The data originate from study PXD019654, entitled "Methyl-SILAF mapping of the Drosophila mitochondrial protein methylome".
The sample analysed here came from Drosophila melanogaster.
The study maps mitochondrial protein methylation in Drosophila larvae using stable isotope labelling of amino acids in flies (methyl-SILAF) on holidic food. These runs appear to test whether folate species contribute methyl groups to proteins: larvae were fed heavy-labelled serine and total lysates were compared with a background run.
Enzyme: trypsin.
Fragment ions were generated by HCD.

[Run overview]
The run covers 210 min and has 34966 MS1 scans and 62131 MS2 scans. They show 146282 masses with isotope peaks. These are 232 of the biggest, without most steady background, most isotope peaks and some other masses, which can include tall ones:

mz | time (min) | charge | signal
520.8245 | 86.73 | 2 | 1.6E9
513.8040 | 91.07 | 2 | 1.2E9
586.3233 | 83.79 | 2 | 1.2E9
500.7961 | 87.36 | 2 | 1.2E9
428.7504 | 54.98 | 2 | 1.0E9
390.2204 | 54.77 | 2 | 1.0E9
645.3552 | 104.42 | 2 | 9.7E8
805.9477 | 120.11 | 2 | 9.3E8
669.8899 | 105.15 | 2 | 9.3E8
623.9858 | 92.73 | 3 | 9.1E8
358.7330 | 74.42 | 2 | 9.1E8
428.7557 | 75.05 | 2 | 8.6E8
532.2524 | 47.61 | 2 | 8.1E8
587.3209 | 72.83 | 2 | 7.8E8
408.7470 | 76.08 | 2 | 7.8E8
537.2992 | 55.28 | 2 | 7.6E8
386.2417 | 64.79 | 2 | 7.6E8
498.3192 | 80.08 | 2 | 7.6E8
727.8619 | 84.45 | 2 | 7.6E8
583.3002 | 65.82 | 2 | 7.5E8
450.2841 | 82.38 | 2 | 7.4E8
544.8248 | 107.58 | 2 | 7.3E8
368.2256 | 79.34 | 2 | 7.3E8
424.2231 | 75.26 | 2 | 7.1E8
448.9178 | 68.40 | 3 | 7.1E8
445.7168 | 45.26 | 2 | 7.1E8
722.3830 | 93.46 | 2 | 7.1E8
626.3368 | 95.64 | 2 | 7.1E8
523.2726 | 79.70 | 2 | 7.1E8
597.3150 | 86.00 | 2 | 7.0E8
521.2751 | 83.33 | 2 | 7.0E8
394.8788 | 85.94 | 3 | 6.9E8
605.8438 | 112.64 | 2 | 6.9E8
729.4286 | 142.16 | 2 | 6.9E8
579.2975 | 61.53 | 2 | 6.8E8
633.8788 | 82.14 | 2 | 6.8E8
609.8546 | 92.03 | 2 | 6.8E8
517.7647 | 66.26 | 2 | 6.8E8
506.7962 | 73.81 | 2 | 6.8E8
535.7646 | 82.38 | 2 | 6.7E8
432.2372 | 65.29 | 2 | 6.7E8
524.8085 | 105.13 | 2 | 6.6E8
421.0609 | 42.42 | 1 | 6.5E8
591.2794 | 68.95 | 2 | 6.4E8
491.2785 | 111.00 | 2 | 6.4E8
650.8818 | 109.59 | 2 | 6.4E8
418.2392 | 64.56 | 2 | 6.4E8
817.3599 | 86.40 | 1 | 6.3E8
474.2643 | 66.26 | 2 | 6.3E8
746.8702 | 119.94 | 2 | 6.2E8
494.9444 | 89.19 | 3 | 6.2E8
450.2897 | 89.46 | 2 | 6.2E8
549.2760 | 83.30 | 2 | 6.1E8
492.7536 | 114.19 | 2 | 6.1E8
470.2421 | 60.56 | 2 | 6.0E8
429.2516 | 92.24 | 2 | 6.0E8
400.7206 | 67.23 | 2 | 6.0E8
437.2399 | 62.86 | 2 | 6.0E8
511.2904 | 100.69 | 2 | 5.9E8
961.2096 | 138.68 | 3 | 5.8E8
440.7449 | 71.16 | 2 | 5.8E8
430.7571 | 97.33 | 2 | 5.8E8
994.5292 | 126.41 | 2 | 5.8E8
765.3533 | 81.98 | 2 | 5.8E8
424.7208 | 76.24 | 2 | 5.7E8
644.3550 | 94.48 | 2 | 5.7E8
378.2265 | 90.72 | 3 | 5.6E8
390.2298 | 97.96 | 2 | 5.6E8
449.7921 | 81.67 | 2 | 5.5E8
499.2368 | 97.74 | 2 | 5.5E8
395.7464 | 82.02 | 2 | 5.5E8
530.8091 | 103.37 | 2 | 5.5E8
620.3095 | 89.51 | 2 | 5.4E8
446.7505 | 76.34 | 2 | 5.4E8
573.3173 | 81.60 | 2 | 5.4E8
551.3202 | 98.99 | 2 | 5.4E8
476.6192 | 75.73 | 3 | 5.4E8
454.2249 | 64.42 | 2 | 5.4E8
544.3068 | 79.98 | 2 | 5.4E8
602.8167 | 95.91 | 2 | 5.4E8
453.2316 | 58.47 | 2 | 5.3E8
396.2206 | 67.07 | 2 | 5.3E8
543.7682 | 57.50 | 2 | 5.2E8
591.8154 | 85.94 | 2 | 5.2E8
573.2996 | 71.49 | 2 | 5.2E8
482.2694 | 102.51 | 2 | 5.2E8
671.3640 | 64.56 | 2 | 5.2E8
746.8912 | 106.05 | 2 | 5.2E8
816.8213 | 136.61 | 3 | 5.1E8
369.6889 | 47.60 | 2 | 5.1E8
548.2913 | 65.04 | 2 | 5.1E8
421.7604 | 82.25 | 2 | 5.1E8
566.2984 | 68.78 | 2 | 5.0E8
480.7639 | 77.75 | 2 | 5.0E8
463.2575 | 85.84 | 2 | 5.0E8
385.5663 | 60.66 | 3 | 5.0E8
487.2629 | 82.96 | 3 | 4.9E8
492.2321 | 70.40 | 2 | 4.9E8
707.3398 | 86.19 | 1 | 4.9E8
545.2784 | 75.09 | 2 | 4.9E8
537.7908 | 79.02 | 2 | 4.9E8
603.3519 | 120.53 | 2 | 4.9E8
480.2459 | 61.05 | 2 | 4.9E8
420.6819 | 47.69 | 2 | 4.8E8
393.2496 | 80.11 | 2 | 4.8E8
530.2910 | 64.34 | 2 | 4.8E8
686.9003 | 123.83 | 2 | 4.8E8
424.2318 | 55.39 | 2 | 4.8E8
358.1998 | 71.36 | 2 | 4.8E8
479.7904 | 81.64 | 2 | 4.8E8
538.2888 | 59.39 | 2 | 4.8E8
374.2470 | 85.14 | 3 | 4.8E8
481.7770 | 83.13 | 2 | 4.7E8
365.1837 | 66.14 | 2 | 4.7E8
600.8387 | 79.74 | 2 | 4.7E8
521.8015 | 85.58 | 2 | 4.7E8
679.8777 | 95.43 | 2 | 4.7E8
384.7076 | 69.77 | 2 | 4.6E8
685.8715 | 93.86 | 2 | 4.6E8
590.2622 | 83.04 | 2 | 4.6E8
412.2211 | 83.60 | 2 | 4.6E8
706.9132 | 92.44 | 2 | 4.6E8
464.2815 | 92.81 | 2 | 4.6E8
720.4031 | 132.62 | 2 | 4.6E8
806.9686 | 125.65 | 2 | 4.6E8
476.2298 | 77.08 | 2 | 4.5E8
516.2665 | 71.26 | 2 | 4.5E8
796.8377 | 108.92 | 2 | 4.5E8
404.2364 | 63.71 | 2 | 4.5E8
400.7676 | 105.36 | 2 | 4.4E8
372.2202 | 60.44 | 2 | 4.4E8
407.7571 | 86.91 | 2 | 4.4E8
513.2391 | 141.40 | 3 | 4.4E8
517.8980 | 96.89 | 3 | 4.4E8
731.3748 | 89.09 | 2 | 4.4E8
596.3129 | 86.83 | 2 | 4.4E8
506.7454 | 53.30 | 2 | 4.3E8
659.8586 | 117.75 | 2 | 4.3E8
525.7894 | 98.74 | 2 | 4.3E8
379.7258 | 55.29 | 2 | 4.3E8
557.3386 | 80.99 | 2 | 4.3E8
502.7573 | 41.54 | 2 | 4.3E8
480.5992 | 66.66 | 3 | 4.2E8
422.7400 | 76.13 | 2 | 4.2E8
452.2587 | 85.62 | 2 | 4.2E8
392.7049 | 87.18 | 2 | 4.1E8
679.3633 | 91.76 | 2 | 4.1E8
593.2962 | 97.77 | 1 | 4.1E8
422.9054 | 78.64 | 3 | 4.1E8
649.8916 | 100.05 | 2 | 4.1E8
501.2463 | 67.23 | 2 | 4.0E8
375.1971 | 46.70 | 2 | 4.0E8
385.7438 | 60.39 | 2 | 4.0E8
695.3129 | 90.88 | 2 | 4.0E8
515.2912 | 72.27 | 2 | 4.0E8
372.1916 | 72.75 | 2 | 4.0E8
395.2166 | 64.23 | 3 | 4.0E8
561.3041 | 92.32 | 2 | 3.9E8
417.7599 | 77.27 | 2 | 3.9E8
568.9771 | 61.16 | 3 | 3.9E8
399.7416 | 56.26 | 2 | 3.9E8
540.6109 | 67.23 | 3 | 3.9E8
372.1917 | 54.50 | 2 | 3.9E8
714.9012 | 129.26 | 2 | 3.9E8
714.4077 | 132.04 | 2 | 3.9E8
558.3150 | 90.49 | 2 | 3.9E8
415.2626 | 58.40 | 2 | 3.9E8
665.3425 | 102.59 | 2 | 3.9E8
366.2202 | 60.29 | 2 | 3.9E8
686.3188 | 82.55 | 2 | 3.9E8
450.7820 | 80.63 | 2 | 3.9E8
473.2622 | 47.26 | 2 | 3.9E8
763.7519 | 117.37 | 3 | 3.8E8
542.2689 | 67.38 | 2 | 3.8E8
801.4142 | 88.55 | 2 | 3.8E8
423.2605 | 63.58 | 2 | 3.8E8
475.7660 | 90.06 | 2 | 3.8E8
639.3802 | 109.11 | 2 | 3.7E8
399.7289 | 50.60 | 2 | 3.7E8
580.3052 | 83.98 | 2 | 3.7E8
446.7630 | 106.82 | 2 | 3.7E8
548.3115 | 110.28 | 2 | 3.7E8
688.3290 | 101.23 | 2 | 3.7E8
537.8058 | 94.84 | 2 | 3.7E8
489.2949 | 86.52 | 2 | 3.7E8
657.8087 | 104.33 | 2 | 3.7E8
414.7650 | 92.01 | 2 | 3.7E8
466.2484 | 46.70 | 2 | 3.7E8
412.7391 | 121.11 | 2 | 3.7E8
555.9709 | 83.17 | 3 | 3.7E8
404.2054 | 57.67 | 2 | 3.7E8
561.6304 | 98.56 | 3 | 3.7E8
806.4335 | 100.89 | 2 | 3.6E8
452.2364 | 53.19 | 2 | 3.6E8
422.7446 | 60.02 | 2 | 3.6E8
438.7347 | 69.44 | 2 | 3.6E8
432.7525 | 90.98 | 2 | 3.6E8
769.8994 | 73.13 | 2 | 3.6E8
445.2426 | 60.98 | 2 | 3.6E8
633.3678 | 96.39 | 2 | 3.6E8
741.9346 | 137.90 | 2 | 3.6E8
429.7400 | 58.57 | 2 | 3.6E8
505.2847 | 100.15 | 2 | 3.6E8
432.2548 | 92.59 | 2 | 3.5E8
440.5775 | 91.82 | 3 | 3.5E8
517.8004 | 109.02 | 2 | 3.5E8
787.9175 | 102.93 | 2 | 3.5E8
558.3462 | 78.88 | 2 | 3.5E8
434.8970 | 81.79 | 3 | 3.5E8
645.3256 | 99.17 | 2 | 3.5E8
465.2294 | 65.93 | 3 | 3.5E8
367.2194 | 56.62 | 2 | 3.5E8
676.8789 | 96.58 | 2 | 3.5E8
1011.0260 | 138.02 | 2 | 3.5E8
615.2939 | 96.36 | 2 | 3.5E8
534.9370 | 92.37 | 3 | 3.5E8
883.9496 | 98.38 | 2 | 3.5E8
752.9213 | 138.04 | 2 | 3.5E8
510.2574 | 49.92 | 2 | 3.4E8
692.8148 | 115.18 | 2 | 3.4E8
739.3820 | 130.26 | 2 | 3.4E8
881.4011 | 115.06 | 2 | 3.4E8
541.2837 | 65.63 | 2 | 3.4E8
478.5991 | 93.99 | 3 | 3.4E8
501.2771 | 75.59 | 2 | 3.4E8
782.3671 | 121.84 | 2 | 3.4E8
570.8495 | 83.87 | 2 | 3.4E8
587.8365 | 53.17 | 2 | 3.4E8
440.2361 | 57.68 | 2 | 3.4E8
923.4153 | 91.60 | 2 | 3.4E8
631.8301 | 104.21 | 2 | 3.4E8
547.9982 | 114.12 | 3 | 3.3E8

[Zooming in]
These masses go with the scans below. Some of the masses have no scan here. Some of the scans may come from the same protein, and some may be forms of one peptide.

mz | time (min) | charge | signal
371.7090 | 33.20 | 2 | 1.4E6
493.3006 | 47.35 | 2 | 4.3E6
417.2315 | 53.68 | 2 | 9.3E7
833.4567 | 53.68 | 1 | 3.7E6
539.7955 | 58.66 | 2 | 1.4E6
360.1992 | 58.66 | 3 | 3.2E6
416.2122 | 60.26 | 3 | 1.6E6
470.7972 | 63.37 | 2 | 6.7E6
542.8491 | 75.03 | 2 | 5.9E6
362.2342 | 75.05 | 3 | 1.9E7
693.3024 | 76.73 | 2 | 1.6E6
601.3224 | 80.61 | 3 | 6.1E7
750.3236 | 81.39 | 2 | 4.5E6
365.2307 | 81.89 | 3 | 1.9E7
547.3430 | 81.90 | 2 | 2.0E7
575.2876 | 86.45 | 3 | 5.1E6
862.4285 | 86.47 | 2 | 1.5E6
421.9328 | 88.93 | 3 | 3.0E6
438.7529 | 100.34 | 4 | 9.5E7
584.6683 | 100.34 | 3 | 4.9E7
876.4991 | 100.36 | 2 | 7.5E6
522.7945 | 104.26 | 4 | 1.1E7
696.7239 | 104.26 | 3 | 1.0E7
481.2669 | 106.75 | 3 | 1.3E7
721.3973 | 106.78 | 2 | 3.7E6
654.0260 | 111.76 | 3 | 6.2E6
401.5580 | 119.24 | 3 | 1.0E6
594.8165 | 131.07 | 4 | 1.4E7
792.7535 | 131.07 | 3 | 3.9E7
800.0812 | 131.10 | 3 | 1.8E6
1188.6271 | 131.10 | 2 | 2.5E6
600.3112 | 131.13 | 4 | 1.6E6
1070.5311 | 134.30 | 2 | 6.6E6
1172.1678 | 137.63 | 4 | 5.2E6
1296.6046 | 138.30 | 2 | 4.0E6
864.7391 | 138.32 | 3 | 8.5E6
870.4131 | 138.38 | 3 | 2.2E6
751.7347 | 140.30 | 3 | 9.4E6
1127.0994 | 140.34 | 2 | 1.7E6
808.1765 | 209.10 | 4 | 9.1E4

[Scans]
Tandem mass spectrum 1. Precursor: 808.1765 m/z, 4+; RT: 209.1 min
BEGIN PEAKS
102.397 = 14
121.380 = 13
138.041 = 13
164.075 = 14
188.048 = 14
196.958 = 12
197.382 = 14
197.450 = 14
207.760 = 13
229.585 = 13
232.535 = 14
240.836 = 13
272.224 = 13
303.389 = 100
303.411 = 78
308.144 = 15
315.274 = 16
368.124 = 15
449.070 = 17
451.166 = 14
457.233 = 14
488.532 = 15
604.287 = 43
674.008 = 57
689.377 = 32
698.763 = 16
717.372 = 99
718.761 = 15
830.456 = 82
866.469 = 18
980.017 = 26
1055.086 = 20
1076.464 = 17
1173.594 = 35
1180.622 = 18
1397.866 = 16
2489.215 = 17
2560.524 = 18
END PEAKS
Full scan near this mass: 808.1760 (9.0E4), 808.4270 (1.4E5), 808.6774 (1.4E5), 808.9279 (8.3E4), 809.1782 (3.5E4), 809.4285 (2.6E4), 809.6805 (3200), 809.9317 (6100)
ID: ARDFNIILDDVSLTELSFGKEYTAAIEAK
Conf.: 60%
Could also be: something unlisted - 40%
Assigned peaks: 457.233 = internal ILDD, 604.287 = b5, 689.377 = a6, 717.372 = b6, 830.456 = b7, 866.469 = y8, 1173.594 = b10, 1180.622 = y11

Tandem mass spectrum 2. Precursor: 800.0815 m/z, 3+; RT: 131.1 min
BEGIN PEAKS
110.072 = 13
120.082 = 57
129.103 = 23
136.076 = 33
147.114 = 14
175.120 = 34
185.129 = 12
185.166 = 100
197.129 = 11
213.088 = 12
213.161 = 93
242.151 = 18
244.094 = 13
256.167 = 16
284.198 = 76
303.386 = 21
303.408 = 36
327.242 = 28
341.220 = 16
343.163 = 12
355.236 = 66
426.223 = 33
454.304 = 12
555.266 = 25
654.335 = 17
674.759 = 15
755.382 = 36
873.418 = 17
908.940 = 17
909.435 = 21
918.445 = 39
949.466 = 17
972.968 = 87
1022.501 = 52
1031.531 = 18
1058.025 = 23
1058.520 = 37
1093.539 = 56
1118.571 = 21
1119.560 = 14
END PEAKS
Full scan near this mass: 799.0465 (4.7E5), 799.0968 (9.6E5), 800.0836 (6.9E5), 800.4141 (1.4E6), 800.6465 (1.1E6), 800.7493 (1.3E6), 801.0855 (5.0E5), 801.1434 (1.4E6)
ID: none found

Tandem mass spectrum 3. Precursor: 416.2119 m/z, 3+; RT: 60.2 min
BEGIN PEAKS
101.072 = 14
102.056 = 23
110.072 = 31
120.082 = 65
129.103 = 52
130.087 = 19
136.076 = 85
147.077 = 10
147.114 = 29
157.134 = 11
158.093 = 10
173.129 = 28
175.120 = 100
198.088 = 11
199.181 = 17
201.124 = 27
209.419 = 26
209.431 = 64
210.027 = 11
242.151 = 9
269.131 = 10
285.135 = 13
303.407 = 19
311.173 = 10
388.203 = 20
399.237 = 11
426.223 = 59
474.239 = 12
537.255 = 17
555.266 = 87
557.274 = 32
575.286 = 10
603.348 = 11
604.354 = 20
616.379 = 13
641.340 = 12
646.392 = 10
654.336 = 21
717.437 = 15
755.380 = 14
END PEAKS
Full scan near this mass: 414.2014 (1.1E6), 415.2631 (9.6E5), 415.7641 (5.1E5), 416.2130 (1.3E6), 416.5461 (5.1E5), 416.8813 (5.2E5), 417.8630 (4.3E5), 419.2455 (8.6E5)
ID: QSLYTVEGGHR
Conf.: 99%
Assigned peaks: 101.072 = a1, 102.056 = E immonium, 110.072 = H immonium, 136.076 = Y immonium, 158.093 = y1-NH3, 173.129 = internal SL-CO, 175.120 = y1, 198.088 = b2-H2O, 201.124 = internal SL, 269.131 = y5-H2O++, 311.173 = b3-H2O, 426.223 = y4, 474.239 = b4-H2O, 537.255 = y5-H2O, 555.266 = y5, 575.286 = b5-H2O, 654.336 = y6, 755.380 = y7

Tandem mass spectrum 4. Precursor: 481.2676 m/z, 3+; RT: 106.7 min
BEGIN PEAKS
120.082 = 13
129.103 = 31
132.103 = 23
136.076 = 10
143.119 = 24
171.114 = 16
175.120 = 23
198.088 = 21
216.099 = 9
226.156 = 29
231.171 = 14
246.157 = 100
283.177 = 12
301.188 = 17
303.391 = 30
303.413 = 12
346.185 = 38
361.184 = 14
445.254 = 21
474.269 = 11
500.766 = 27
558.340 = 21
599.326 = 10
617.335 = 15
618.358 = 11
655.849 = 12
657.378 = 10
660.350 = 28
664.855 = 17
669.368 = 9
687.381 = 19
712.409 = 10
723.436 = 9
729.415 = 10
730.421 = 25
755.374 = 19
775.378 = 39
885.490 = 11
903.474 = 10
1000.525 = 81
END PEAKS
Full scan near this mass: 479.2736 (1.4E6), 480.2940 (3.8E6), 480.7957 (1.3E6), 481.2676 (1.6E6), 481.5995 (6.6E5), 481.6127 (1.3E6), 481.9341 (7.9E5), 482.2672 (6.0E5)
ID: IGTGLPKDWLDAR
Conf.: 99%
Assigned peaks: 143.119 = a2, 171.114 = b2, 175.120 = y1, 198.088 = internal GTG-H2O, 216.099 = internal GTG, 226.156 = internal PK, 246.157 = y2, 361.184 = y3, 474.269 = y4, 500.766 = y8++, 655.849 = y12-H2O++, 660.350 = y5, 664.855 = y12++, 755.374 = internal PKDWLD, 775.378 = y6, 903.474 = y7, 1000.525 = y8
Likely also present: GKGLMIGVELVGNR (3+), giving 346.185 = y3, 445.254 = y4, 558.340 = y5, 657.378 = b7, 687.381 = y6, 885.490 = b9

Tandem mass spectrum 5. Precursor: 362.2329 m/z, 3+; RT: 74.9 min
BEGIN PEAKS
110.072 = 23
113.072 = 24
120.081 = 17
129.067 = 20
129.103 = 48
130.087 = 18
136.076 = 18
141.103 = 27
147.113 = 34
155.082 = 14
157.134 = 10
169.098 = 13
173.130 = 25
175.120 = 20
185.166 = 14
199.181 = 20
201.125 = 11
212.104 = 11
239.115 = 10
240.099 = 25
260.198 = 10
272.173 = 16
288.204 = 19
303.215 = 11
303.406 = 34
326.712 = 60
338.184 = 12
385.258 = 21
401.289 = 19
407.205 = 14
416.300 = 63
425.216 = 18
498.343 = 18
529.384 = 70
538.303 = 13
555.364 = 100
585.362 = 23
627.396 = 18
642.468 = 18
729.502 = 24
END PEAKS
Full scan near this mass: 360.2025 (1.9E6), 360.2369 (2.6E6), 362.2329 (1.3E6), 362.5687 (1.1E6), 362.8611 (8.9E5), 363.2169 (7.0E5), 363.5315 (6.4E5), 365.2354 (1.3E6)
ID: QQVSLLIRK
Conf.: 99%
Assigned peaks: 129.103 = y1-H2O, 130.087 = y1-NH3, 147.113 = y1, 239.115 = b2-H2O, 240.099 = b2-NH3, 303.215 = y2, 338.184 = b3-H2O, 416.300 = y3, 425.216 = b4-H2O, 529.384 = y4, 538.303 = b5-H2O, 642.468 = y5, 729.502 = y6

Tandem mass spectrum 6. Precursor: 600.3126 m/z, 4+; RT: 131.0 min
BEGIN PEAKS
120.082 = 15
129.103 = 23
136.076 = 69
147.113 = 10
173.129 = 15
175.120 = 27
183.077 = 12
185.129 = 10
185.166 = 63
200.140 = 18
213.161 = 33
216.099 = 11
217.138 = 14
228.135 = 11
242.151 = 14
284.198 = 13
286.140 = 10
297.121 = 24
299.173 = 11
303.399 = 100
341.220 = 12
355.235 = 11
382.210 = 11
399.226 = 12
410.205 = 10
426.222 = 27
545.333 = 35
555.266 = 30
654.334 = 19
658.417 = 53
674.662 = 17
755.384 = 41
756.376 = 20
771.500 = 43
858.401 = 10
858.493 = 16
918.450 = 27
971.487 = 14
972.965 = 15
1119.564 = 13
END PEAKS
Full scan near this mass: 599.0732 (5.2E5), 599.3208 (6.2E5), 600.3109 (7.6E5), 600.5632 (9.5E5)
ID: unidentified

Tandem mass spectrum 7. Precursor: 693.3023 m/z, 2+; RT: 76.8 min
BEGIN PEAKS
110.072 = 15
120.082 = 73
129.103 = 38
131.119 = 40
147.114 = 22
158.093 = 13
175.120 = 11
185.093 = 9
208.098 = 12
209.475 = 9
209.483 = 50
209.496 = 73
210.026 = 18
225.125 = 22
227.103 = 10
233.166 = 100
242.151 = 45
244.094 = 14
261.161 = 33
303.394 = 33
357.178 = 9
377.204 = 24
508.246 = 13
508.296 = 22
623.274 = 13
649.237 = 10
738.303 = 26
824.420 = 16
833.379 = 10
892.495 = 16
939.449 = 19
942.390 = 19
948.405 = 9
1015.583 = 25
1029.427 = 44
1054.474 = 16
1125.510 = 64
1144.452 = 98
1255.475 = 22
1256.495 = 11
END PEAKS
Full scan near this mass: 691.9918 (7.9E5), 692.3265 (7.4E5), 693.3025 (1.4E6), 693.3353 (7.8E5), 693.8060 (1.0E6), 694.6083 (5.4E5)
ID: IQDSGFDDMTEK
Conf.: 99%
Assigned peaks: 120.082 = F immonium, 129.103 = y1-H2O, 147.114 = y1, 225.125 = b2-NH3, 242.151 = b2, 357.178 = b3, 377.204 = y3, 508.246 = y4, 623.274 = y5, 738.303 = y6, 942.390 = y8, 1029.427 = y9, 1144.452 = y10, 1255.475 = y11-NH3

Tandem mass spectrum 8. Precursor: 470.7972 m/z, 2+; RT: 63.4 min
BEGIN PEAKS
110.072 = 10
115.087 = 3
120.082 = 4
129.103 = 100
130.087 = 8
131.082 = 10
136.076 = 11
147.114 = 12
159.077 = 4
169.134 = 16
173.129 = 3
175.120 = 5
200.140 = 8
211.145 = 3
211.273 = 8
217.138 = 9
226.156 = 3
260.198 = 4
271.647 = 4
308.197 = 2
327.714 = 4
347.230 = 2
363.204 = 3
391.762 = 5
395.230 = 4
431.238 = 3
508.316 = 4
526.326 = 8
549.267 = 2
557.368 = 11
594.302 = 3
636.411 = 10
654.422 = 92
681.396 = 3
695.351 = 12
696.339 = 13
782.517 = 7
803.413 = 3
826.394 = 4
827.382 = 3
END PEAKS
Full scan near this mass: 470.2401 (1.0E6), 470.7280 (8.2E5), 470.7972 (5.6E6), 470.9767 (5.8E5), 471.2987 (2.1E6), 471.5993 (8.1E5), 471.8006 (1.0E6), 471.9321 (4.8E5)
ID: SAKPPLSLK
Conf.: 99%
Assigned peaks: 129.103 = y1-H2O, 130.087 = y1-NH3, 131.082 = a2, 147.114 = y1, 159.077 = b2, 200.140 = internal AK, 211.145 = internal PL, 226.156 = internal KP, 260.198 = y2, 308.197 = internal PPL, 327.714 = y6++, 347.230 = y3, 391.762 = y7++, 395.230 = internal PPLS, 508.316 = internal PPLSL, 557.368 = y5, 636.411 = y6-H2O, 654.422 = y6, 681.396 = b7, 782.517 = y7

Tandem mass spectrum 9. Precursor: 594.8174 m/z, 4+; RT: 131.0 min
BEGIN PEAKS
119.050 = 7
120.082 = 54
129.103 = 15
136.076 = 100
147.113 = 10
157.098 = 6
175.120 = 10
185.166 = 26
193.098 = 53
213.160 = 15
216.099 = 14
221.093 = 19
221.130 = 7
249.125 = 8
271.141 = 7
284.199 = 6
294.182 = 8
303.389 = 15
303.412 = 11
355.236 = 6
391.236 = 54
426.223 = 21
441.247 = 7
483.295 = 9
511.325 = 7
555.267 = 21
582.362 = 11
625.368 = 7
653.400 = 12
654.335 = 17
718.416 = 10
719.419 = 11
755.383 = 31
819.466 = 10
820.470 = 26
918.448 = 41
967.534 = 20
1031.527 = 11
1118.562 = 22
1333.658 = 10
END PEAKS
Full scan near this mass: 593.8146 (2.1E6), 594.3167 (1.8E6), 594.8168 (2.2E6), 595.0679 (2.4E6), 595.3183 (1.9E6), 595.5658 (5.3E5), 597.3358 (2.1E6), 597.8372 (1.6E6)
Against scan 3, the neutral mass is about 1129.63 Da heavier. Shared peaks include that scan's y1, y4, y5, y6 and y7.
ID: VLAAVGAAAYGVSQSLYTVEGGHR
Conf.: 99%
Assigned peaks: 129.103 = internal VG-CO, 136.076 = Y immonium, 157.098 = internal VG, 175.120 = y1, 185.166 = a2, 193.098 = internal YG-CO, 213.160 = b2, 216.099 = internal SQ, 221.093 = internal YG, 271.141 = internal GAAA, 284.199 = b3, 355.236 = b4, 426.223 = y4, 511.325 = b6, 555.267 = y5, 582.362 = b7, 653.400 = b8, 654.335 = y6, 755.383 = y7, 918.448 = y8, 1031.527 = y9, 1118.562 = y10, 1333.658 = y12

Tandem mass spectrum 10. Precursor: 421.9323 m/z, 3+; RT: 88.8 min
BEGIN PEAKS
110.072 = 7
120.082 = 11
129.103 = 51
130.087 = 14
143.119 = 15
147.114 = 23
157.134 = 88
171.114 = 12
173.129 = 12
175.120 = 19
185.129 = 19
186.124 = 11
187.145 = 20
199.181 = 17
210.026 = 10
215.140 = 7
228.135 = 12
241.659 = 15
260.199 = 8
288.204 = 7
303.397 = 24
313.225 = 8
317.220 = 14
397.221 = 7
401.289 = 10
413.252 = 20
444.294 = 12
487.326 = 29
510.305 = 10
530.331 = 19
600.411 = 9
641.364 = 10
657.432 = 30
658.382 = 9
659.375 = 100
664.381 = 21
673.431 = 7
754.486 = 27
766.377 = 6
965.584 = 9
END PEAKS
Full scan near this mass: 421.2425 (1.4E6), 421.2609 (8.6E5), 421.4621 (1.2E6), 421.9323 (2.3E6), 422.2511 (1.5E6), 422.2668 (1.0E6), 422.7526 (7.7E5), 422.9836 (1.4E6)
ID: LGKGGPPGLGIGLK
Conf.: 99%
Assigned peaks: 129.103 = y1-H2O, 130.087 = y1-NH3, 143.119 = a2, 147.114 = y1, 171.114 = b2, 228.135 = internal GLG, 260.199 = y2, 317.220 = y3, 413.252 = b5, 487.326 = y5, 510.305 = b6, 600.411 = y6, 657.432 = y7, 664.381 = b8, 754.486 = y8, 965.584 = y11

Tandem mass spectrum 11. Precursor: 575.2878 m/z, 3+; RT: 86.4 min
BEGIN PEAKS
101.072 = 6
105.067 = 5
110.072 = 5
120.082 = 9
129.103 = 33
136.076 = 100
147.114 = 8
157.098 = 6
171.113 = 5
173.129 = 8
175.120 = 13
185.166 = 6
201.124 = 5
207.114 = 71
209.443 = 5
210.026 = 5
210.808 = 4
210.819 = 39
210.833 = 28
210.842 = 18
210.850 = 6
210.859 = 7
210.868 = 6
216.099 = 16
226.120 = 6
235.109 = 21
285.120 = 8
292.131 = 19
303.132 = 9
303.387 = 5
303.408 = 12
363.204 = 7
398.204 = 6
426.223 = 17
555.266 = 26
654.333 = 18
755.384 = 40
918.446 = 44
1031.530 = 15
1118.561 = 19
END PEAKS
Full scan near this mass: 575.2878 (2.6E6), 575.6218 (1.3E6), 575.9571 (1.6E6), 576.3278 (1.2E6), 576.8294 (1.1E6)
Compared with scan 3, the neutral mass is about 477.23 Da heavier. Recurring here: scan 3's y1, y4, y5, y6 and y7.
ID: AYGVSQSLYTVEGGHR
Conf.: 99%
Assigned peaks: 101.072 = Q immonium, 110.072 = H immonium, 129.103 = internal GV-CO, 136.076 = Y immonium, 157.098 = internal GV, 173.129 = internal SL-CO, 175.120 = y1, 201.124 = internal SL, 207.114 = a2, 216.099 = internal SQ, 235.109 = b2, 285.120 = internal SQS-H2O, 292.131 = b3, 303.132 = internal SQS, 426.223 = y4, 555.266 = y5, 654.333 = y6, 755.384 = y7, 918.446 = y8, 1031.530 = y9, 1118.561 = y10

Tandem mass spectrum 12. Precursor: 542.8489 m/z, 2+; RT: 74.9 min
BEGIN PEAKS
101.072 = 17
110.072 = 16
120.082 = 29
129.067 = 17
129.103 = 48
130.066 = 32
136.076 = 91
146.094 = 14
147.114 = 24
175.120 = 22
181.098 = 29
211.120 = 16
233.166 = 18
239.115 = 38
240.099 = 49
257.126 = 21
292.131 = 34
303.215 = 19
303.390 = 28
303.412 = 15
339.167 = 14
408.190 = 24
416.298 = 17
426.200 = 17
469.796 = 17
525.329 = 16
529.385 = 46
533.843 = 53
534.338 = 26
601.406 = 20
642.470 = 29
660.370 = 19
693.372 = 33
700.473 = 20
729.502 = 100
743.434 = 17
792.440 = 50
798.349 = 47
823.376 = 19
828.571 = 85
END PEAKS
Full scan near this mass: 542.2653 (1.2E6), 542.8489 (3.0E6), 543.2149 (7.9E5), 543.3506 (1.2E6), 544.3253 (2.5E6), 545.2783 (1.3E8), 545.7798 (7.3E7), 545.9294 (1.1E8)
Same neutral mass as scan 5, in a different charge state and at about the same time. Shared peaks include scan 5's y1, y2, y3, y4, y5 and y6.
ID: QQVSLLIRK
Conf.: 99%
Assigned peaks: 101.072 = a1, 129.103 = y1-H2O, 147.114 = y1, 239.115 = b2-H2O, 240.099 = b2-NH3, 257.126 = b2, 303.215 = y2, 339.167 = b3-NH3, 416.298 = y3, 426.200 = b4-NH3, 469.796 = b8++, 529.385 = y4, 533.843 = prec-H2O++, 534.338 = prec-NH3++, 642.470 = y5, 729.502 = y6, 828.571 = y7

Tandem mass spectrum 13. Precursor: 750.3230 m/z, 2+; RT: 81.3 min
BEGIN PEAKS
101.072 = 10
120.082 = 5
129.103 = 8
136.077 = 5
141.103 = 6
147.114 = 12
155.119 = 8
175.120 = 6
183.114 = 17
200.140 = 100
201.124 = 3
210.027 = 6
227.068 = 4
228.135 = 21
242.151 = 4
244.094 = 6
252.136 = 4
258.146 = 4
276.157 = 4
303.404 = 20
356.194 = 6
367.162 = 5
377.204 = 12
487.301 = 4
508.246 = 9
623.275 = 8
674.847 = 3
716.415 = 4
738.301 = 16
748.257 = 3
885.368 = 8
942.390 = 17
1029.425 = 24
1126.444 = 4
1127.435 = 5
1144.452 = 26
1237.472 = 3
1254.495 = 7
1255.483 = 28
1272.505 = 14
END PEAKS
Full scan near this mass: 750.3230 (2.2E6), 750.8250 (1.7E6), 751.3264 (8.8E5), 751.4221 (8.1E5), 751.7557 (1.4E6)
Relative to scan 7, the neutral mass is about 114.04 Da heavier. Recurring here: scan 7's y1, y3, y4, y5, y6, y8, y9 and y10. Shifted by that mass: that scan's b2 to 356.194 (b3 here).
ID: NIQDSGFDDMTEK
Conf.: 99%
Assigned peaks: 101.072 = Q immonium, 120.082 = F immonium, 129.103 = y1-H2O, 147.114 = y1, 200.140 = a2, 228.135 = b2, 242.151 = internal IQ, 244.094 = internal QD, 258.146 = y2-H2O, 276.157 = y2, 356.194 = b3, 377.204 = y3, 508.246 = y4, 623.275 = y5, 738.301 = y6, 885.368 = y7, 942.390 = y8, 1029.425 = y9, 1126.444 = y10-H2O, 1127.435 = y10-NH3, 1144.452 = y10, 1254.495 = y11-H2O, 1255.483 = y11-NH3, 1272.505 = y11

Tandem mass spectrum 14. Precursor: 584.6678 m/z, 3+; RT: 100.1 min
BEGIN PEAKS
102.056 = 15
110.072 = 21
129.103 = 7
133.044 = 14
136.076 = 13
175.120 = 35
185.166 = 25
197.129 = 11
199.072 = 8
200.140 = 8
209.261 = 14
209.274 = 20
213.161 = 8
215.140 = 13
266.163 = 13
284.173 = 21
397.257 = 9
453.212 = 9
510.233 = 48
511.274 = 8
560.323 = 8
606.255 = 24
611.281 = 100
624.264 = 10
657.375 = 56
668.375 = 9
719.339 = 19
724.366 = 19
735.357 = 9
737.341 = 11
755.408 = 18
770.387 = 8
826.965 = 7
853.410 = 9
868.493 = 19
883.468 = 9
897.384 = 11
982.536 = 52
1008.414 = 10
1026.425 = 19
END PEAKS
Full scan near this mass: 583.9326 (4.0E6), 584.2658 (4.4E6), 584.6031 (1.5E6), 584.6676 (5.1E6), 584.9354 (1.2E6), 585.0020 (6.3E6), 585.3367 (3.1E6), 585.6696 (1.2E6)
ID: VLSRPDSLNLPYLHK
Conf.: 99%
Assigned peaks: 110.072 = H immonium, 129.103 = y1-H2O, 136.076 = Y immonium, 185.166 = a2, 213.161 = b2, 266.163 = y2-H2O, 284.173 = y2, 397.257 = y3, 560.323 = y4, 657.375 = y5, 668.375 = b6, 755.408 = b7, 826.965 = y14++, 868.493 = b8, 982.536 = b9
Likely also present: ELEHDLC(+57.02)EITGYDR (3+), giving 175.120 = y1, 453.212 = y3, 510.233 = y4, 611.281 = y5, 624.264 = b5, 724.366 = y6, 853.410 = y7, 897.384 = b7, 1026.425 = b8

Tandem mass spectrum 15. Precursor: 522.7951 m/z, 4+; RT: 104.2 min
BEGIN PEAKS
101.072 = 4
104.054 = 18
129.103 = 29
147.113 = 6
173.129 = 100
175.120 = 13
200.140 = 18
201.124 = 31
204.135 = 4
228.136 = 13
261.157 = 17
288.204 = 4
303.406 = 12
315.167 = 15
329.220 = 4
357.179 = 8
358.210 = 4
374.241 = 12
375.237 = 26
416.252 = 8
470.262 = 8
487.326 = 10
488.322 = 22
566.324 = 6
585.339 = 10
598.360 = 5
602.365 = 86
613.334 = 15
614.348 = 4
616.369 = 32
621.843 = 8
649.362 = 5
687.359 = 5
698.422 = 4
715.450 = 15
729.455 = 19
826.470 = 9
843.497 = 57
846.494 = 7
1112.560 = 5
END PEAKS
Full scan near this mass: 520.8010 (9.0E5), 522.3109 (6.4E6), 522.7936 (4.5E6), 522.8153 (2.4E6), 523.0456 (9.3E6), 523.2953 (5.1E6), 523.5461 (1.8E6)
ID: KISSPTGSKDLQMINISLR
Conf.: 99%
Assigned peaks: 101.072 = Q immonium, 104.054 = M immonium, 175.120 = y1, 288.204 = y2, 329.220 = b3, 357.179 = internal DLQ, 358.210 = y3-NH3, 375.237 = y3, 416.252 = b4, 488.322 = y4, 585.339 = y5-NH3, 602.365 = y5, 613.334 = b12-NH3++, 614.348 = b6, 621.843 = b12++, 687.359 = b13++, 698.422 = y6-NH3, 715.450 = y6, 846.494 = y7
Likely also present: SLNIELIGGK (2+), giving 147.113 = y1, 201.124 = b2, 204.135 = y2, 261.157 = y3, 315.167 = b3, 374.241 = y4, 487.326 = y5, 616.369 = y6, 729.455 = y7, 843.497 = y8

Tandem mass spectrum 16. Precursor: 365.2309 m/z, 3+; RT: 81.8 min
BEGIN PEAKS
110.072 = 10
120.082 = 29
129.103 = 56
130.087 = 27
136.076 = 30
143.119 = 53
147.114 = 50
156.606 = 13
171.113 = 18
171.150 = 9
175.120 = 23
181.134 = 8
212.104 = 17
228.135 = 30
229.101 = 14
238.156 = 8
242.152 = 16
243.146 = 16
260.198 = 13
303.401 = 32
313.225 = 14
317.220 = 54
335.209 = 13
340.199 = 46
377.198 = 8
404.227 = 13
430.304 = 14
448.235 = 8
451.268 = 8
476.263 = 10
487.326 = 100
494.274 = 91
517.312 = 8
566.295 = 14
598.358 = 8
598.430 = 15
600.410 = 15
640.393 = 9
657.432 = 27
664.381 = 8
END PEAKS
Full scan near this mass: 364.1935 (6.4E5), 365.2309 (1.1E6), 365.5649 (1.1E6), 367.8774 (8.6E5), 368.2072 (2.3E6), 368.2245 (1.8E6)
Relative to scan 10, the neutral mass is about 170.10 Da lighter. The peaks in common include that scan's y1, y2, y3, y5, y6 and y7. Shifted by that mass: scan 10's b5 to 243.146 (b3 here), b6 to 340.199 (b4 here), b8 to 494.274 (b6 here).
ID: KGGPPGLGIGLK
Conf.: 99%
Assigned peaks: 129.103 = y1-H2O, 130.087 = y1-NH3, 143.119 = internal GL-CO, 147.114 = y1, 171.113 = internal GL, 212.104 = internal GGP, 228.135 = internal GLG, 243.146 = b3, 260.198 = y2, 317.220 = y3, 340.199 = b4, 430.304 = y4, 476.263 = b6-H2O, 487.326 = y5, 494.274 = b6, 600.410 = y6, 657.432 = y7, 664.381 = b8

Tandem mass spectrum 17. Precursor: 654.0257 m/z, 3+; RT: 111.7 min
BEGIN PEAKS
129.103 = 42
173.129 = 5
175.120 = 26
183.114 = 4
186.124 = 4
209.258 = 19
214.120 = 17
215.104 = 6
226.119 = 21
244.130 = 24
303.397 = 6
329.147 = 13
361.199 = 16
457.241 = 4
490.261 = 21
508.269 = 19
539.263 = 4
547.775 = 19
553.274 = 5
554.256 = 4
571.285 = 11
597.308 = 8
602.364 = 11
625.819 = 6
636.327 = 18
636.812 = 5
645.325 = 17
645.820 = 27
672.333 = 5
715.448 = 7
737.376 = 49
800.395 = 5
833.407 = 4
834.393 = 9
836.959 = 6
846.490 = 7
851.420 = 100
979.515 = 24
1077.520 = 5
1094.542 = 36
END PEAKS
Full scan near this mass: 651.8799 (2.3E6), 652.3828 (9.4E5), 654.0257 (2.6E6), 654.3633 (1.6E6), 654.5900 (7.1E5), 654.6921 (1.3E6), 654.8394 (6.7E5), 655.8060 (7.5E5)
Against scan 15, the neutral mass is about 128.10 Da lighter. The peaks in common include scan 15's y1, y5, y6 and y7.
ID: ISSPTGSKDLQMINISLR
Conf.: 90%
Assigned peaks: 173.129 = a2, 175.120 = y1, 183.114 = b2-H2O, 602.364 = y5, 715.448 = y6, 836.959 = y15++, 846.490 = y7

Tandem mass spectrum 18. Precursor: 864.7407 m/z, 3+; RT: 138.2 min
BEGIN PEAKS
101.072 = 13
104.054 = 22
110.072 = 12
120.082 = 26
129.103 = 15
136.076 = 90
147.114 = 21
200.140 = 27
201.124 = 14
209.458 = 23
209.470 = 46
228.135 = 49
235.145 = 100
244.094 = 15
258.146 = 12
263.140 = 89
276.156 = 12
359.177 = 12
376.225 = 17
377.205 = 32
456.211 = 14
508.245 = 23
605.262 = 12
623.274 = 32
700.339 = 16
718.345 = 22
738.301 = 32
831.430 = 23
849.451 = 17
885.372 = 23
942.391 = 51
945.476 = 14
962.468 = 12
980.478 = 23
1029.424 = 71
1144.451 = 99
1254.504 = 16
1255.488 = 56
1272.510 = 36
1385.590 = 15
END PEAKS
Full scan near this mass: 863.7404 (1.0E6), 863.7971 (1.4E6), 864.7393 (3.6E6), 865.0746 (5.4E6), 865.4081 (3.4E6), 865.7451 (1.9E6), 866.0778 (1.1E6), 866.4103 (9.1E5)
Compared with scan 13, this peptide measures about 1092.57 Da heavier. Recurring here: that scan's y4, y5, y6, y7, y8, y9, y10 and y11.
ID: VYLSADSLMLNIQDSGFDDMTEK
Conf.: 99%
Assigned peaks: 101.072 = Q immonium, 104.054 = M immonium, 120.082 = F immonium, 129.103 = y1-H2O, 136.076 = Y immonium, 147.114 = y1, 200.140 = internal LN-CO, 201.124 = internal LS, 228.135 = internal LN, 235.145 = a2, 244.094 = internal QD, 258.146 = y2-H2O, 263.140 = b2, 276.156 = y2, 359.177 = internal MLN, 376.225 = b3, 377.205 = y3, 508.245 = y4, 605.262 = y5-H2O, 623.274 = y5, 718.345 = b7-H2O, 738.301 = y6, 831.430 = b8-H2O, 885.372 = y7, 942.391 = y8, 962.468 = b9-H2O, 980.478 = b9, 1029.424 = y9, 1144.451 = y10, 1254.504 = y11-H2O, 1255.488 = y11-NH3, 1272.510 = y11, 1385.590 = y12

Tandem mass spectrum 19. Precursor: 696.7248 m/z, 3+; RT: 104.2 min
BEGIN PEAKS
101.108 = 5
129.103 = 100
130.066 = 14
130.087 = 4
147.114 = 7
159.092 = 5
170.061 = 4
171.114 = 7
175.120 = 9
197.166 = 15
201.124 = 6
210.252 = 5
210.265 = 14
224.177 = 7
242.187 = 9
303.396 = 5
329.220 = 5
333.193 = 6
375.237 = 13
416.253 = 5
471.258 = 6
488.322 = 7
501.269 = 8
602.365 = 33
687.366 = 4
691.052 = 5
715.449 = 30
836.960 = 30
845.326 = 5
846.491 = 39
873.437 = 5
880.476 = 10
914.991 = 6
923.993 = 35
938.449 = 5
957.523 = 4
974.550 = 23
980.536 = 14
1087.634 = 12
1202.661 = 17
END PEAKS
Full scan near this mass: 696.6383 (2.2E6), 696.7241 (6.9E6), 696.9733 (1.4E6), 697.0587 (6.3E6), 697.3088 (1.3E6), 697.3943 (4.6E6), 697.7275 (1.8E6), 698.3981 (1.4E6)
The same neutral mass as scan 15, in a different charge state and at about the same time. The peaks in common include scan 15's b4, b13++, y1, y3, y4, y5, y6 and y7.
ID: KISSPTGSKDLQMINISLR
Conf.: 99%
Assigned peaks: 101.108 = a1, 175.120 = y1, 201.124 = internal IS, 224.177 = b2-H2O, 242.187 = b2, 329.220 = b3, 375.237 = y3, 416.253 = b4, 471.258 = internal PTGSK, 488.322 = y4, 501.269 = b10++, 602.365 = y5, 687.366 = b13++, 691.052 = prec-NH3+++, 715.449 = y6, 836.960 = y15++, 846.491 = y7, 880.476 = y16++, 914.991 = y17-H2O++, 923.993 = y17++, 957.523 = b18++, 974.550 = y8, 980.536 = y18++, 1087.634 = y9, 1202.661 = y10

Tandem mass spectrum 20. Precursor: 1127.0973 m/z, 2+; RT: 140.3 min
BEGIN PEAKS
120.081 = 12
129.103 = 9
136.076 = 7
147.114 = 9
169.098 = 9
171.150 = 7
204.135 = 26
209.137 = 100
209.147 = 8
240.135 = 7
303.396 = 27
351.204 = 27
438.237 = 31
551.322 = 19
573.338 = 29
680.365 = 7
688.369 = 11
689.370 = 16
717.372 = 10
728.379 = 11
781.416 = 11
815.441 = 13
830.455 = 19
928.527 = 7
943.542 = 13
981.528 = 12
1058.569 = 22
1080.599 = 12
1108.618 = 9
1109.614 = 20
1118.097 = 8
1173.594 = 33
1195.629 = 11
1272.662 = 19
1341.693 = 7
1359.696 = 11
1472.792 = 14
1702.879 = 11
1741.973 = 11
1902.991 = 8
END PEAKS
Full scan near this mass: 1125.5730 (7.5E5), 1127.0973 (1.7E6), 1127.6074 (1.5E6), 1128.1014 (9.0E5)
ID: ARDFNIILDDVSLTELSFGK
Conf.: 99%
Assigned peaks: 120.081 = F immonium, 129.103 = y1-H2O, 147.114 = y1, 204.135 = y2, 351.204 = y3, 438.237 = y4, 551.322 = y5, 680.365 = y6, 717.372 = b6, 728.379 = b13-NH3++, 781.416 = y7, 830.455 = b7, 943.542 = b8, 981.528 = y9, 1058.569 = b9, 1080.599 = y10, 1118.097 = prec-H2O++, 1173.594 = b10, 1195.629 = y11, 1272.662 = b11, 1341.693 = b12-H2O, 1359.696 = b12, 1472.792 = b13, 1702.879 = b15, 1902.991 = b17

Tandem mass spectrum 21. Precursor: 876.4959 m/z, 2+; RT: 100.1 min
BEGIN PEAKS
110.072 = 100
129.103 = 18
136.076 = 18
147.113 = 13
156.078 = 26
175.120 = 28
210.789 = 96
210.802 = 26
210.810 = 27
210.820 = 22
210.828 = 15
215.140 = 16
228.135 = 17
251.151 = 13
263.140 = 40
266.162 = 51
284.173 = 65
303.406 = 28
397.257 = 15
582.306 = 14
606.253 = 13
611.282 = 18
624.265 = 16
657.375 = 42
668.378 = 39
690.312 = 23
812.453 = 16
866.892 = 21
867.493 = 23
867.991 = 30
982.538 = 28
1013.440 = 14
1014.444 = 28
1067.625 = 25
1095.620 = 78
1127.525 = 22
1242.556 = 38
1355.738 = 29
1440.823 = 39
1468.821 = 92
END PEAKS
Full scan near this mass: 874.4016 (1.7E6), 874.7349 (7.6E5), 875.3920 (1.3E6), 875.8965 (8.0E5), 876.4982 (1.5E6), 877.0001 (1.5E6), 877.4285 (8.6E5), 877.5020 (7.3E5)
Same neutral mass as scan 14, in a different charge state and at about the same time. Shared peaks include scan 14's b6, b9, y2, y3 and y5.
ID: VLSRPDSLNLPYLHK
Conf.: 90%
Assigned peaks: 110.072 = H immonium, 129.103 = y1-H2O, 136.076 = Y immonium, 147.113 = y1, 228.135 = internal LN, 251.151 = internal LH, 266.162 = y2-H2O, 284.173 = y2, 397.257 = y3, 657.375 = y5, 668.378 = b6, 867.493 = prec-H2O++, 867.991 = prec-NH3++, 982.538 = b9, 1067.625 = a10, 1095.620 = b10, 1355.738 = b12, 1440.823 = a13, 1468.821 = b13

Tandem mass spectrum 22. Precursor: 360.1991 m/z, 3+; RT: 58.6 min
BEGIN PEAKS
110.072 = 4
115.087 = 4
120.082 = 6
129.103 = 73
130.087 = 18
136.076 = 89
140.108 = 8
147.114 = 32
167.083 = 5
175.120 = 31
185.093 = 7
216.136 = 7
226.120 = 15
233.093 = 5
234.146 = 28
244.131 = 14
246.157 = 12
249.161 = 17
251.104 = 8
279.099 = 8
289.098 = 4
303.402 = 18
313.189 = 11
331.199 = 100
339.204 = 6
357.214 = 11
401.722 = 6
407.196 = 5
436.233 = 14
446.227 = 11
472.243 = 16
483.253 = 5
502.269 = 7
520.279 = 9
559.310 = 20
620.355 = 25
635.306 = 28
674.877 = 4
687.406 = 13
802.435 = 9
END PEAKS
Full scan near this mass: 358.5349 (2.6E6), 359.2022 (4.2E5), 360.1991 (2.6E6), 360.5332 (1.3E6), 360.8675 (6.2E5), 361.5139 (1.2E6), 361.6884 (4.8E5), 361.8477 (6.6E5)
ID: LYDKIDPSK
Conf.: 99%
Assigned peaks: 129.103 = y1-H2O, 130.087 = y1-NH3, 136.076 = Y immonium, 147.114 = y1, 167.083 = internal PS-H2O, 185.093 = internal PS, 216.136 = y2-H2O, 234.146 = y2, 244.131 = internal DK, 249.161 = a2, 251.104 = internal YD-CO, 279.099 = internal YD, 313.189 = y3-H2O, 331.199 = y3, 357.214 = internal DKI, 401.722 = y7++, 407.196 = internal YDK, 446.227 = y4, 472.243 = internal DKID, 483.253 = y8++, 502.269 = b4-H2O, 520.279 = b4, 559.310 = y5, 687.406 = y6, 802.435 = y7

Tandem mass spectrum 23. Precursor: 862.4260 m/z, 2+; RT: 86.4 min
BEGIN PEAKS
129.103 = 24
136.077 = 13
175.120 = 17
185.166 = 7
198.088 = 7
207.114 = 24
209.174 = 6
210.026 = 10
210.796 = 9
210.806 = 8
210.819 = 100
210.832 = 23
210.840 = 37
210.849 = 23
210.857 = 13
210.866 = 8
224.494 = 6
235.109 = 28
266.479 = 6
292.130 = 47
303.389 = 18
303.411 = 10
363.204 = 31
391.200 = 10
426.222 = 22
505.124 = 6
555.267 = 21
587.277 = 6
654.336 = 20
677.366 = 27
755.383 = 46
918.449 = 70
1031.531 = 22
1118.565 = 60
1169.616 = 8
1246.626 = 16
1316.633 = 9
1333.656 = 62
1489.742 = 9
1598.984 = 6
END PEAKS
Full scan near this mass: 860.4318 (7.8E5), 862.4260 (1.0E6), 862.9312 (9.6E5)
The same neutral mass as scan 11, at another charge and at about the same time. Recurring here: that scan's y1, y4, y5, y6, y7, y8, y9 and y10.
ID: AYGVSQSLYTVEGGHR
Conf.: 99%
Assigned peaks: 136.077 = Y immonium, 175.120 = y1, 207.114 = a2, 235.109 = b2, 292.130 = b3, 363.204 = a4, 391.200 = b4, 426.222 = y4, 555.267 = y5, 654.336 = y6, 755.383 = y7, 918.449 = y8, 1031.531 = y9, 1118.565 = y10, 1246.626 = y11, 1316.633 = y12-NH3, 1333.656 = y12, 1489.742 = y14

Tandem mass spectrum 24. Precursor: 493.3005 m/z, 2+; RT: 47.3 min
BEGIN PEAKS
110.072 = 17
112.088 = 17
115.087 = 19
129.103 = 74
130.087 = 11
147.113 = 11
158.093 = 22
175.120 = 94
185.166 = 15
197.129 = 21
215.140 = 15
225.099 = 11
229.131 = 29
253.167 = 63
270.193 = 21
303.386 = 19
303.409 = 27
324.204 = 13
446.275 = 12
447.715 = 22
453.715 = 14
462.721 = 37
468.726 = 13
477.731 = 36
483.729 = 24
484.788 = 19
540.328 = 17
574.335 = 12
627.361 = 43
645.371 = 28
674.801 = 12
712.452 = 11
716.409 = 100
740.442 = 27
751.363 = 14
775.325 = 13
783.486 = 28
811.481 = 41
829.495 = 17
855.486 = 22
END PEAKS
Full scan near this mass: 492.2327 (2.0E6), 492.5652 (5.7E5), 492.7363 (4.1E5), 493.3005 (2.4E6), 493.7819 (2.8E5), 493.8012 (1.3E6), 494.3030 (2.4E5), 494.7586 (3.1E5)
ID: LRAAQSIAR
Conf.: 99%
Assigned peaks: 112.088 = R-NH3 immonium, 158.093 = y1-NH3, 175.120 = y1, 229.131 = y2-NH3, 253.167 = b2-NH3, 270.193 = b2, 324.204 = b3-NH3, 446.275 = y4, 484.788 = prec-NH3++, 540.328 = b5, 574.335 = y5, 627.361 = b6, 645.371 = y6, 712.452 = a7, 716.409 = y7, 740.442 = b7, 783.486 = a8, 811.481 = b8, 855.486 = y8-NH3

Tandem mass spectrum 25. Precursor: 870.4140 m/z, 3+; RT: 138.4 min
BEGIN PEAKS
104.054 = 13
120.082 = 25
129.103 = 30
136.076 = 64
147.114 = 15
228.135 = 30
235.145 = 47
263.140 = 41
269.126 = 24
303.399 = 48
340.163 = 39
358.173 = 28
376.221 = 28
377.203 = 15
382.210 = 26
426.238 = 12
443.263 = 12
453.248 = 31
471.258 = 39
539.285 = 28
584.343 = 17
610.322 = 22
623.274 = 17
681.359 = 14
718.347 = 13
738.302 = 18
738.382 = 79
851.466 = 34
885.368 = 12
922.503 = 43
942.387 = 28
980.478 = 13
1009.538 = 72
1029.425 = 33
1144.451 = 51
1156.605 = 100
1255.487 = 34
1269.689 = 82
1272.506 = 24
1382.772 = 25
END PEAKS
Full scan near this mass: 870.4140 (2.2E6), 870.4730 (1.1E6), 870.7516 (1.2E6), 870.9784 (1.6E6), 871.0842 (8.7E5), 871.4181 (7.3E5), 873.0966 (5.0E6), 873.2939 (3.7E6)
ID: VYLSADSLM(+15.99)LNIQDSGFDDMTEK at M+1
Conf.: 85%
Could also be: VYLSADSLM(+15.99)LN(+0.98)IQDSGFDDMTEK - 5%
Assigned peaks for the first candidate: 104.054 = M immonium, 120.082 = F immonium, 129.103 = y1-H2O, 136.076 = Y immonium, 147.114 = y1, 235.145 = a2, 263.140 = b2, 376.221 = b3, 377.203 = y3, 623.274 = y5, 718.347 = b7-H2O, 738.302 = y6, 885.368 = y7, 942.387 = y8, 1029.425 = y9, 1144.451 = y10, 1255.487 = y11-NH3, 1272.506 = y11

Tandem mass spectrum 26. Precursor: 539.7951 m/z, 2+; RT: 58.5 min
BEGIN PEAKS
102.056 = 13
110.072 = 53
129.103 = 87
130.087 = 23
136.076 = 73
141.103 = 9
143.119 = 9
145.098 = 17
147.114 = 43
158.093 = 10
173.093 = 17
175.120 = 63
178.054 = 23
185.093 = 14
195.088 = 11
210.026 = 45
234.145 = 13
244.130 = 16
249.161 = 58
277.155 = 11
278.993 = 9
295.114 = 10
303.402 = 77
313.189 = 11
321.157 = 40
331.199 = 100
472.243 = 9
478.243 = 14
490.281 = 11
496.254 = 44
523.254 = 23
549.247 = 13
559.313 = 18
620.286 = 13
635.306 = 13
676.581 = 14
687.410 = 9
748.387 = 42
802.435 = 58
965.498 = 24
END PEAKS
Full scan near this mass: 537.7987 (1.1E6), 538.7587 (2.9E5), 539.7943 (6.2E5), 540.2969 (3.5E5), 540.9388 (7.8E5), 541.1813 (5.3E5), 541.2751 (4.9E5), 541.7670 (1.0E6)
The same neutral mass as scan 22, at another charge and at about the same time. Shared peaks include that scan's y1, y2, y3, y5, y6 and y7.
ID: LYDKIDPSK
Conf.: 99%
Assigned peaks: 129.103 = y1-H2O, 130.087 = y1-NH3, 136.076 = Y immonium, 147.114 = y1, 185.093 = internal PS, 234.145 = y2, 244.130 = internal DK, 249.161 = a2, 277.155 = b2, 313.189 = y3-H2O, 331.199 = y3, 472.243 = internal DKID, 559.313 = y5, 687.410 = y6, 748.387 = b6, 802.435 = y7, 965.498 = y8

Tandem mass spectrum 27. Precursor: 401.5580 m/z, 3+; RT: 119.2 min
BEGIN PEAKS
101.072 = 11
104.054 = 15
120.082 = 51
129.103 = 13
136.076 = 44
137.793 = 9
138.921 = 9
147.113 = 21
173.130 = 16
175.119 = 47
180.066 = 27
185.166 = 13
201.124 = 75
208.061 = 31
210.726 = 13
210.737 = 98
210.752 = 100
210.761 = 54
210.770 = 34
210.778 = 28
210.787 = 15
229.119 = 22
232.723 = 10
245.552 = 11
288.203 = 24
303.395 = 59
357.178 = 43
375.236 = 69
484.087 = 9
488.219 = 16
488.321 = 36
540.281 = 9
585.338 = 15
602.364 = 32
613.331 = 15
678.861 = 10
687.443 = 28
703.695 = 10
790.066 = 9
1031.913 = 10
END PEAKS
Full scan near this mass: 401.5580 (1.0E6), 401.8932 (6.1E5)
Relative to scan 15, this peptide measures about 885.50 Da lighter. Recurring here: that scan's y1, y2, y3, y4 and y5.
ID: DLQMINISLR
Conf.: 99%
Assigned peaks: 101.072 = Q immonium, 104.054 = M immonium, 175.119 = y1, 201.124 = a2, 229.119 = b2, 288.203 = y2, 357.178 = b3, 375.236 = y3, 488.219 = b4, 488.321 = y4, 585.338 = y5-NH3, 602.364 = y5

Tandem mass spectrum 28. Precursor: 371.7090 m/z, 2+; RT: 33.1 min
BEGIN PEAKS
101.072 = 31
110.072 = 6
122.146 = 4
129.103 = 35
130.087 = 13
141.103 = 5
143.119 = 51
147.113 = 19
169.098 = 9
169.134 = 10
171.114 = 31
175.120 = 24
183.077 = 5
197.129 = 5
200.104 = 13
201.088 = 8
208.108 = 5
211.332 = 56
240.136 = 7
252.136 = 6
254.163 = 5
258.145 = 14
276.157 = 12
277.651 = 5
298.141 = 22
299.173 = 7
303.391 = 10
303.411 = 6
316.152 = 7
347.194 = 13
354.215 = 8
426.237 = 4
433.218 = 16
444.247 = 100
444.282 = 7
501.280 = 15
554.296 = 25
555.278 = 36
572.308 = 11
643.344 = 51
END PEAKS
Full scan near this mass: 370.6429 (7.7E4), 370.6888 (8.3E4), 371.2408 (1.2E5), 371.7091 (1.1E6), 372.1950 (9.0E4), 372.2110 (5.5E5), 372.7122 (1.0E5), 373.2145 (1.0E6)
ID: VAQPAEK
Conf.: 99%
Assigned peaks: 101.072 = Q immonium, 129.103 = y1-H2O, 130.087 = y1-NH3, 141.103 = internal PA-CO, 143.119 = a2, 147.113 = y1, 169.098 = internal PA, 171.114 = b2, 183.077 = internal AE-H2O, 200.104 = internal AQ, 201.088 = internal AE, 258.145 = y2-H2O, 276.157 = y2, 277.651 = y5-H2O++, 298.141 = internal PAE, 299.173 = b3, 347.194 = y3, 426.237 = y4-H2O, 444.247 = y4, 554.296 = y5-H2O, 555.278 = y5-NH3, 572.308 = y5, 643.344 = y6

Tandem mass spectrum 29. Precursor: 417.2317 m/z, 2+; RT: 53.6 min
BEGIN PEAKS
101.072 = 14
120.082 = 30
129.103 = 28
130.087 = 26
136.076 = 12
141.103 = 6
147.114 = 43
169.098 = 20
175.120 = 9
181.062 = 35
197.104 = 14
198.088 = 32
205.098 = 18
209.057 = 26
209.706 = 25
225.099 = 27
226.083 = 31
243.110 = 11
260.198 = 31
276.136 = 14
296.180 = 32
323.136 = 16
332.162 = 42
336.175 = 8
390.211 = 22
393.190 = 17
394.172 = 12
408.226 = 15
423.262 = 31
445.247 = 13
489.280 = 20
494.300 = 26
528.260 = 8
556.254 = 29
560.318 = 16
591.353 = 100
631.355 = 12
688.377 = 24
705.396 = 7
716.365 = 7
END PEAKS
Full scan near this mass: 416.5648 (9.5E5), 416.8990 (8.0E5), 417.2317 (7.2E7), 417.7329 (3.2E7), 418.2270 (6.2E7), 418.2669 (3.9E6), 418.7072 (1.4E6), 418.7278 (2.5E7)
ID: QNPAYLK
Conf.: 99%
Assigned peaks: 101.072 = a1, 129.103 = y1-H2O, 130.087 = y1-NH3, 136.076 = Y immonium, 141.103 = internal PA-CO, 147.114 = y1, 169.098 = internal PA, 225.099 = b2-H2O, 226.083 = b2-NH3, 243.110 = b2, 260.198 = y2, 296.180 = y5++, 323.136 = b3-NH3, 332.162 = internal PAY, 393.190 = b4-H2O, 394.172 = b4-NH3, 408.226 = prec-H2O++, 423.262 = y3, 445.247 = internal PAYL, 494.300 = y4, 556.254 = b5-H2O, 591.353 = y5, 705.396 = y6
Likely also present: FGAAVGASR (2+), giving 175.120 = y1, 205.098 = b2, 276.136 = b3, 390.211 = y4, 489.280 = y5, 560.318 = y6, 631.355 = y7, 688.377 = y8

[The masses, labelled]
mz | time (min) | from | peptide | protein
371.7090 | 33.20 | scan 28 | VAQPAEK | Phb2
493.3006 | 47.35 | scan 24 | LRAAQSIAR | Phb2
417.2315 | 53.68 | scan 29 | QNPAYLK | Phb2
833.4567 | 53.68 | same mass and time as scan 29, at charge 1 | QNPAYLK | Phb2
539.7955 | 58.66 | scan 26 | LYDKIDPSK | ND-ACP
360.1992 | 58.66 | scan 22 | LYDKIDPSK | ND-ACP
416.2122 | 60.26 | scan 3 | QSLYTVEGGHR | Phb2
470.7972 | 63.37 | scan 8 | SAKPPLSLK | ND-ACP
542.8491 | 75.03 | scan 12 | QQVSLLIRK | Phb2
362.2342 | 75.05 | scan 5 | QQVSLLIRK | Phb2
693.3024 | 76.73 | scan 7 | IQDSGFDDMTEK | Phb2
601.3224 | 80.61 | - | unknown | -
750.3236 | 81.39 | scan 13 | NIQDSGFDDMTEK | Phb2
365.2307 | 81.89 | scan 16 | KGGPPGLGIGLK | Phb2
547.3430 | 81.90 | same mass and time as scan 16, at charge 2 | KGGPPGLGIGLK | Phb2
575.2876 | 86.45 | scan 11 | AYGVSQSLYTVEGGHR | Phb2
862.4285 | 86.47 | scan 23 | AYGVSQSLYTVEGGHR | Phb2
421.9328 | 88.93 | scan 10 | LGKGGPPGLGIGLK | Phb2
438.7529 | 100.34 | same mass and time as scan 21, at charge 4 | VLSRPDSLNLPYLHK | Phb2
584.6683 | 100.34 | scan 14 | VLSRPDSLNLPYLHK | Phb2
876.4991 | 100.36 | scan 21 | VLSRPDSLNLPYLHK | Phb2
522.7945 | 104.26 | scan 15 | KISSPTGSKDLQMINISLR | Phb2
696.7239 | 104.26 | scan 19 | KISSPTGSKDLQMINISLR | Phb2
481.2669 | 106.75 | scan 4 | IGTGLPKDWLDAR | Phb2
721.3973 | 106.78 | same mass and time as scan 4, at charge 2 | IGTGLPKDWLDAR | Phb2
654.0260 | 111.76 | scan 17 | ISSPTGSKDLQMINISLR | Phb2
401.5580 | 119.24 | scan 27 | DLQMINISLR | Phb2
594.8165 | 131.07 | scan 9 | VLAAVGAAAYGVSQSLYTVEGGHR | Phb2
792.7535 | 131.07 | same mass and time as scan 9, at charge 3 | VLAAVGAAAYGVSQSLYTVEGGHR | Phb2
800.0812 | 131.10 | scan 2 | unknown | -
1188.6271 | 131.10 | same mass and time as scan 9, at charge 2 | VLAAVGAAAYGVSQSLYTVEGGHR | Phb2
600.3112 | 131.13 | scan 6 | unknown | -
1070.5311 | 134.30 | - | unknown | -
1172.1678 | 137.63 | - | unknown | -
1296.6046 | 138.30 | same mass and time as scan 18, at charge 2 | VYLSADSLMLNIQDSGFDDMTEK | Phb2
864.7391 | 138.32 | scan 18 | VYLSADSLMLNIQDSGFDDMTEK | Phb2
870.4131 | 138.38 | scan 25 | VYLSADSLM(+15.99)LNIQDSGFDDMTEK at M+1 | Phb2
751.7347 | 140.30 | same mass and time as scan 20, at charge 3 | ARDFNIILDDVSLTELSFGK | Phb2
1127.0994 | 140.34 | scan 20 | ARDFNIILDDVSLTELSFGK | Phb2
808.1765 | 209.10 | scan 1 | ARDFNIILDDVSLTELSFGKEYTAAIEAK (uncertain) | Phb2, if the peptide is right

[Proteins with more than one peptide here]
- Scans 3, 4, 5, 7, 9, 10, 11, 12, 13, 14, 15, 16, 17, 18, 19, 20, 21, 23, 24, 25, 27, 28 and 29: 18 peptides of Prohibitin (Phb2, A8DYI6). These scans cover residues 13-50, 90-123, 159-167, 173-192, 245-251, 255-263, 272-294, 298-310 and 316-322 of its 338 residues. Scan 1 may belong here too.
- Scans 8, 22 and 26: 2 peptides of Acyl carrier protein, mitochondrial (ND-ACP, Q94519). These scans cover residues 65-73 and 85-93 of its 152 residues.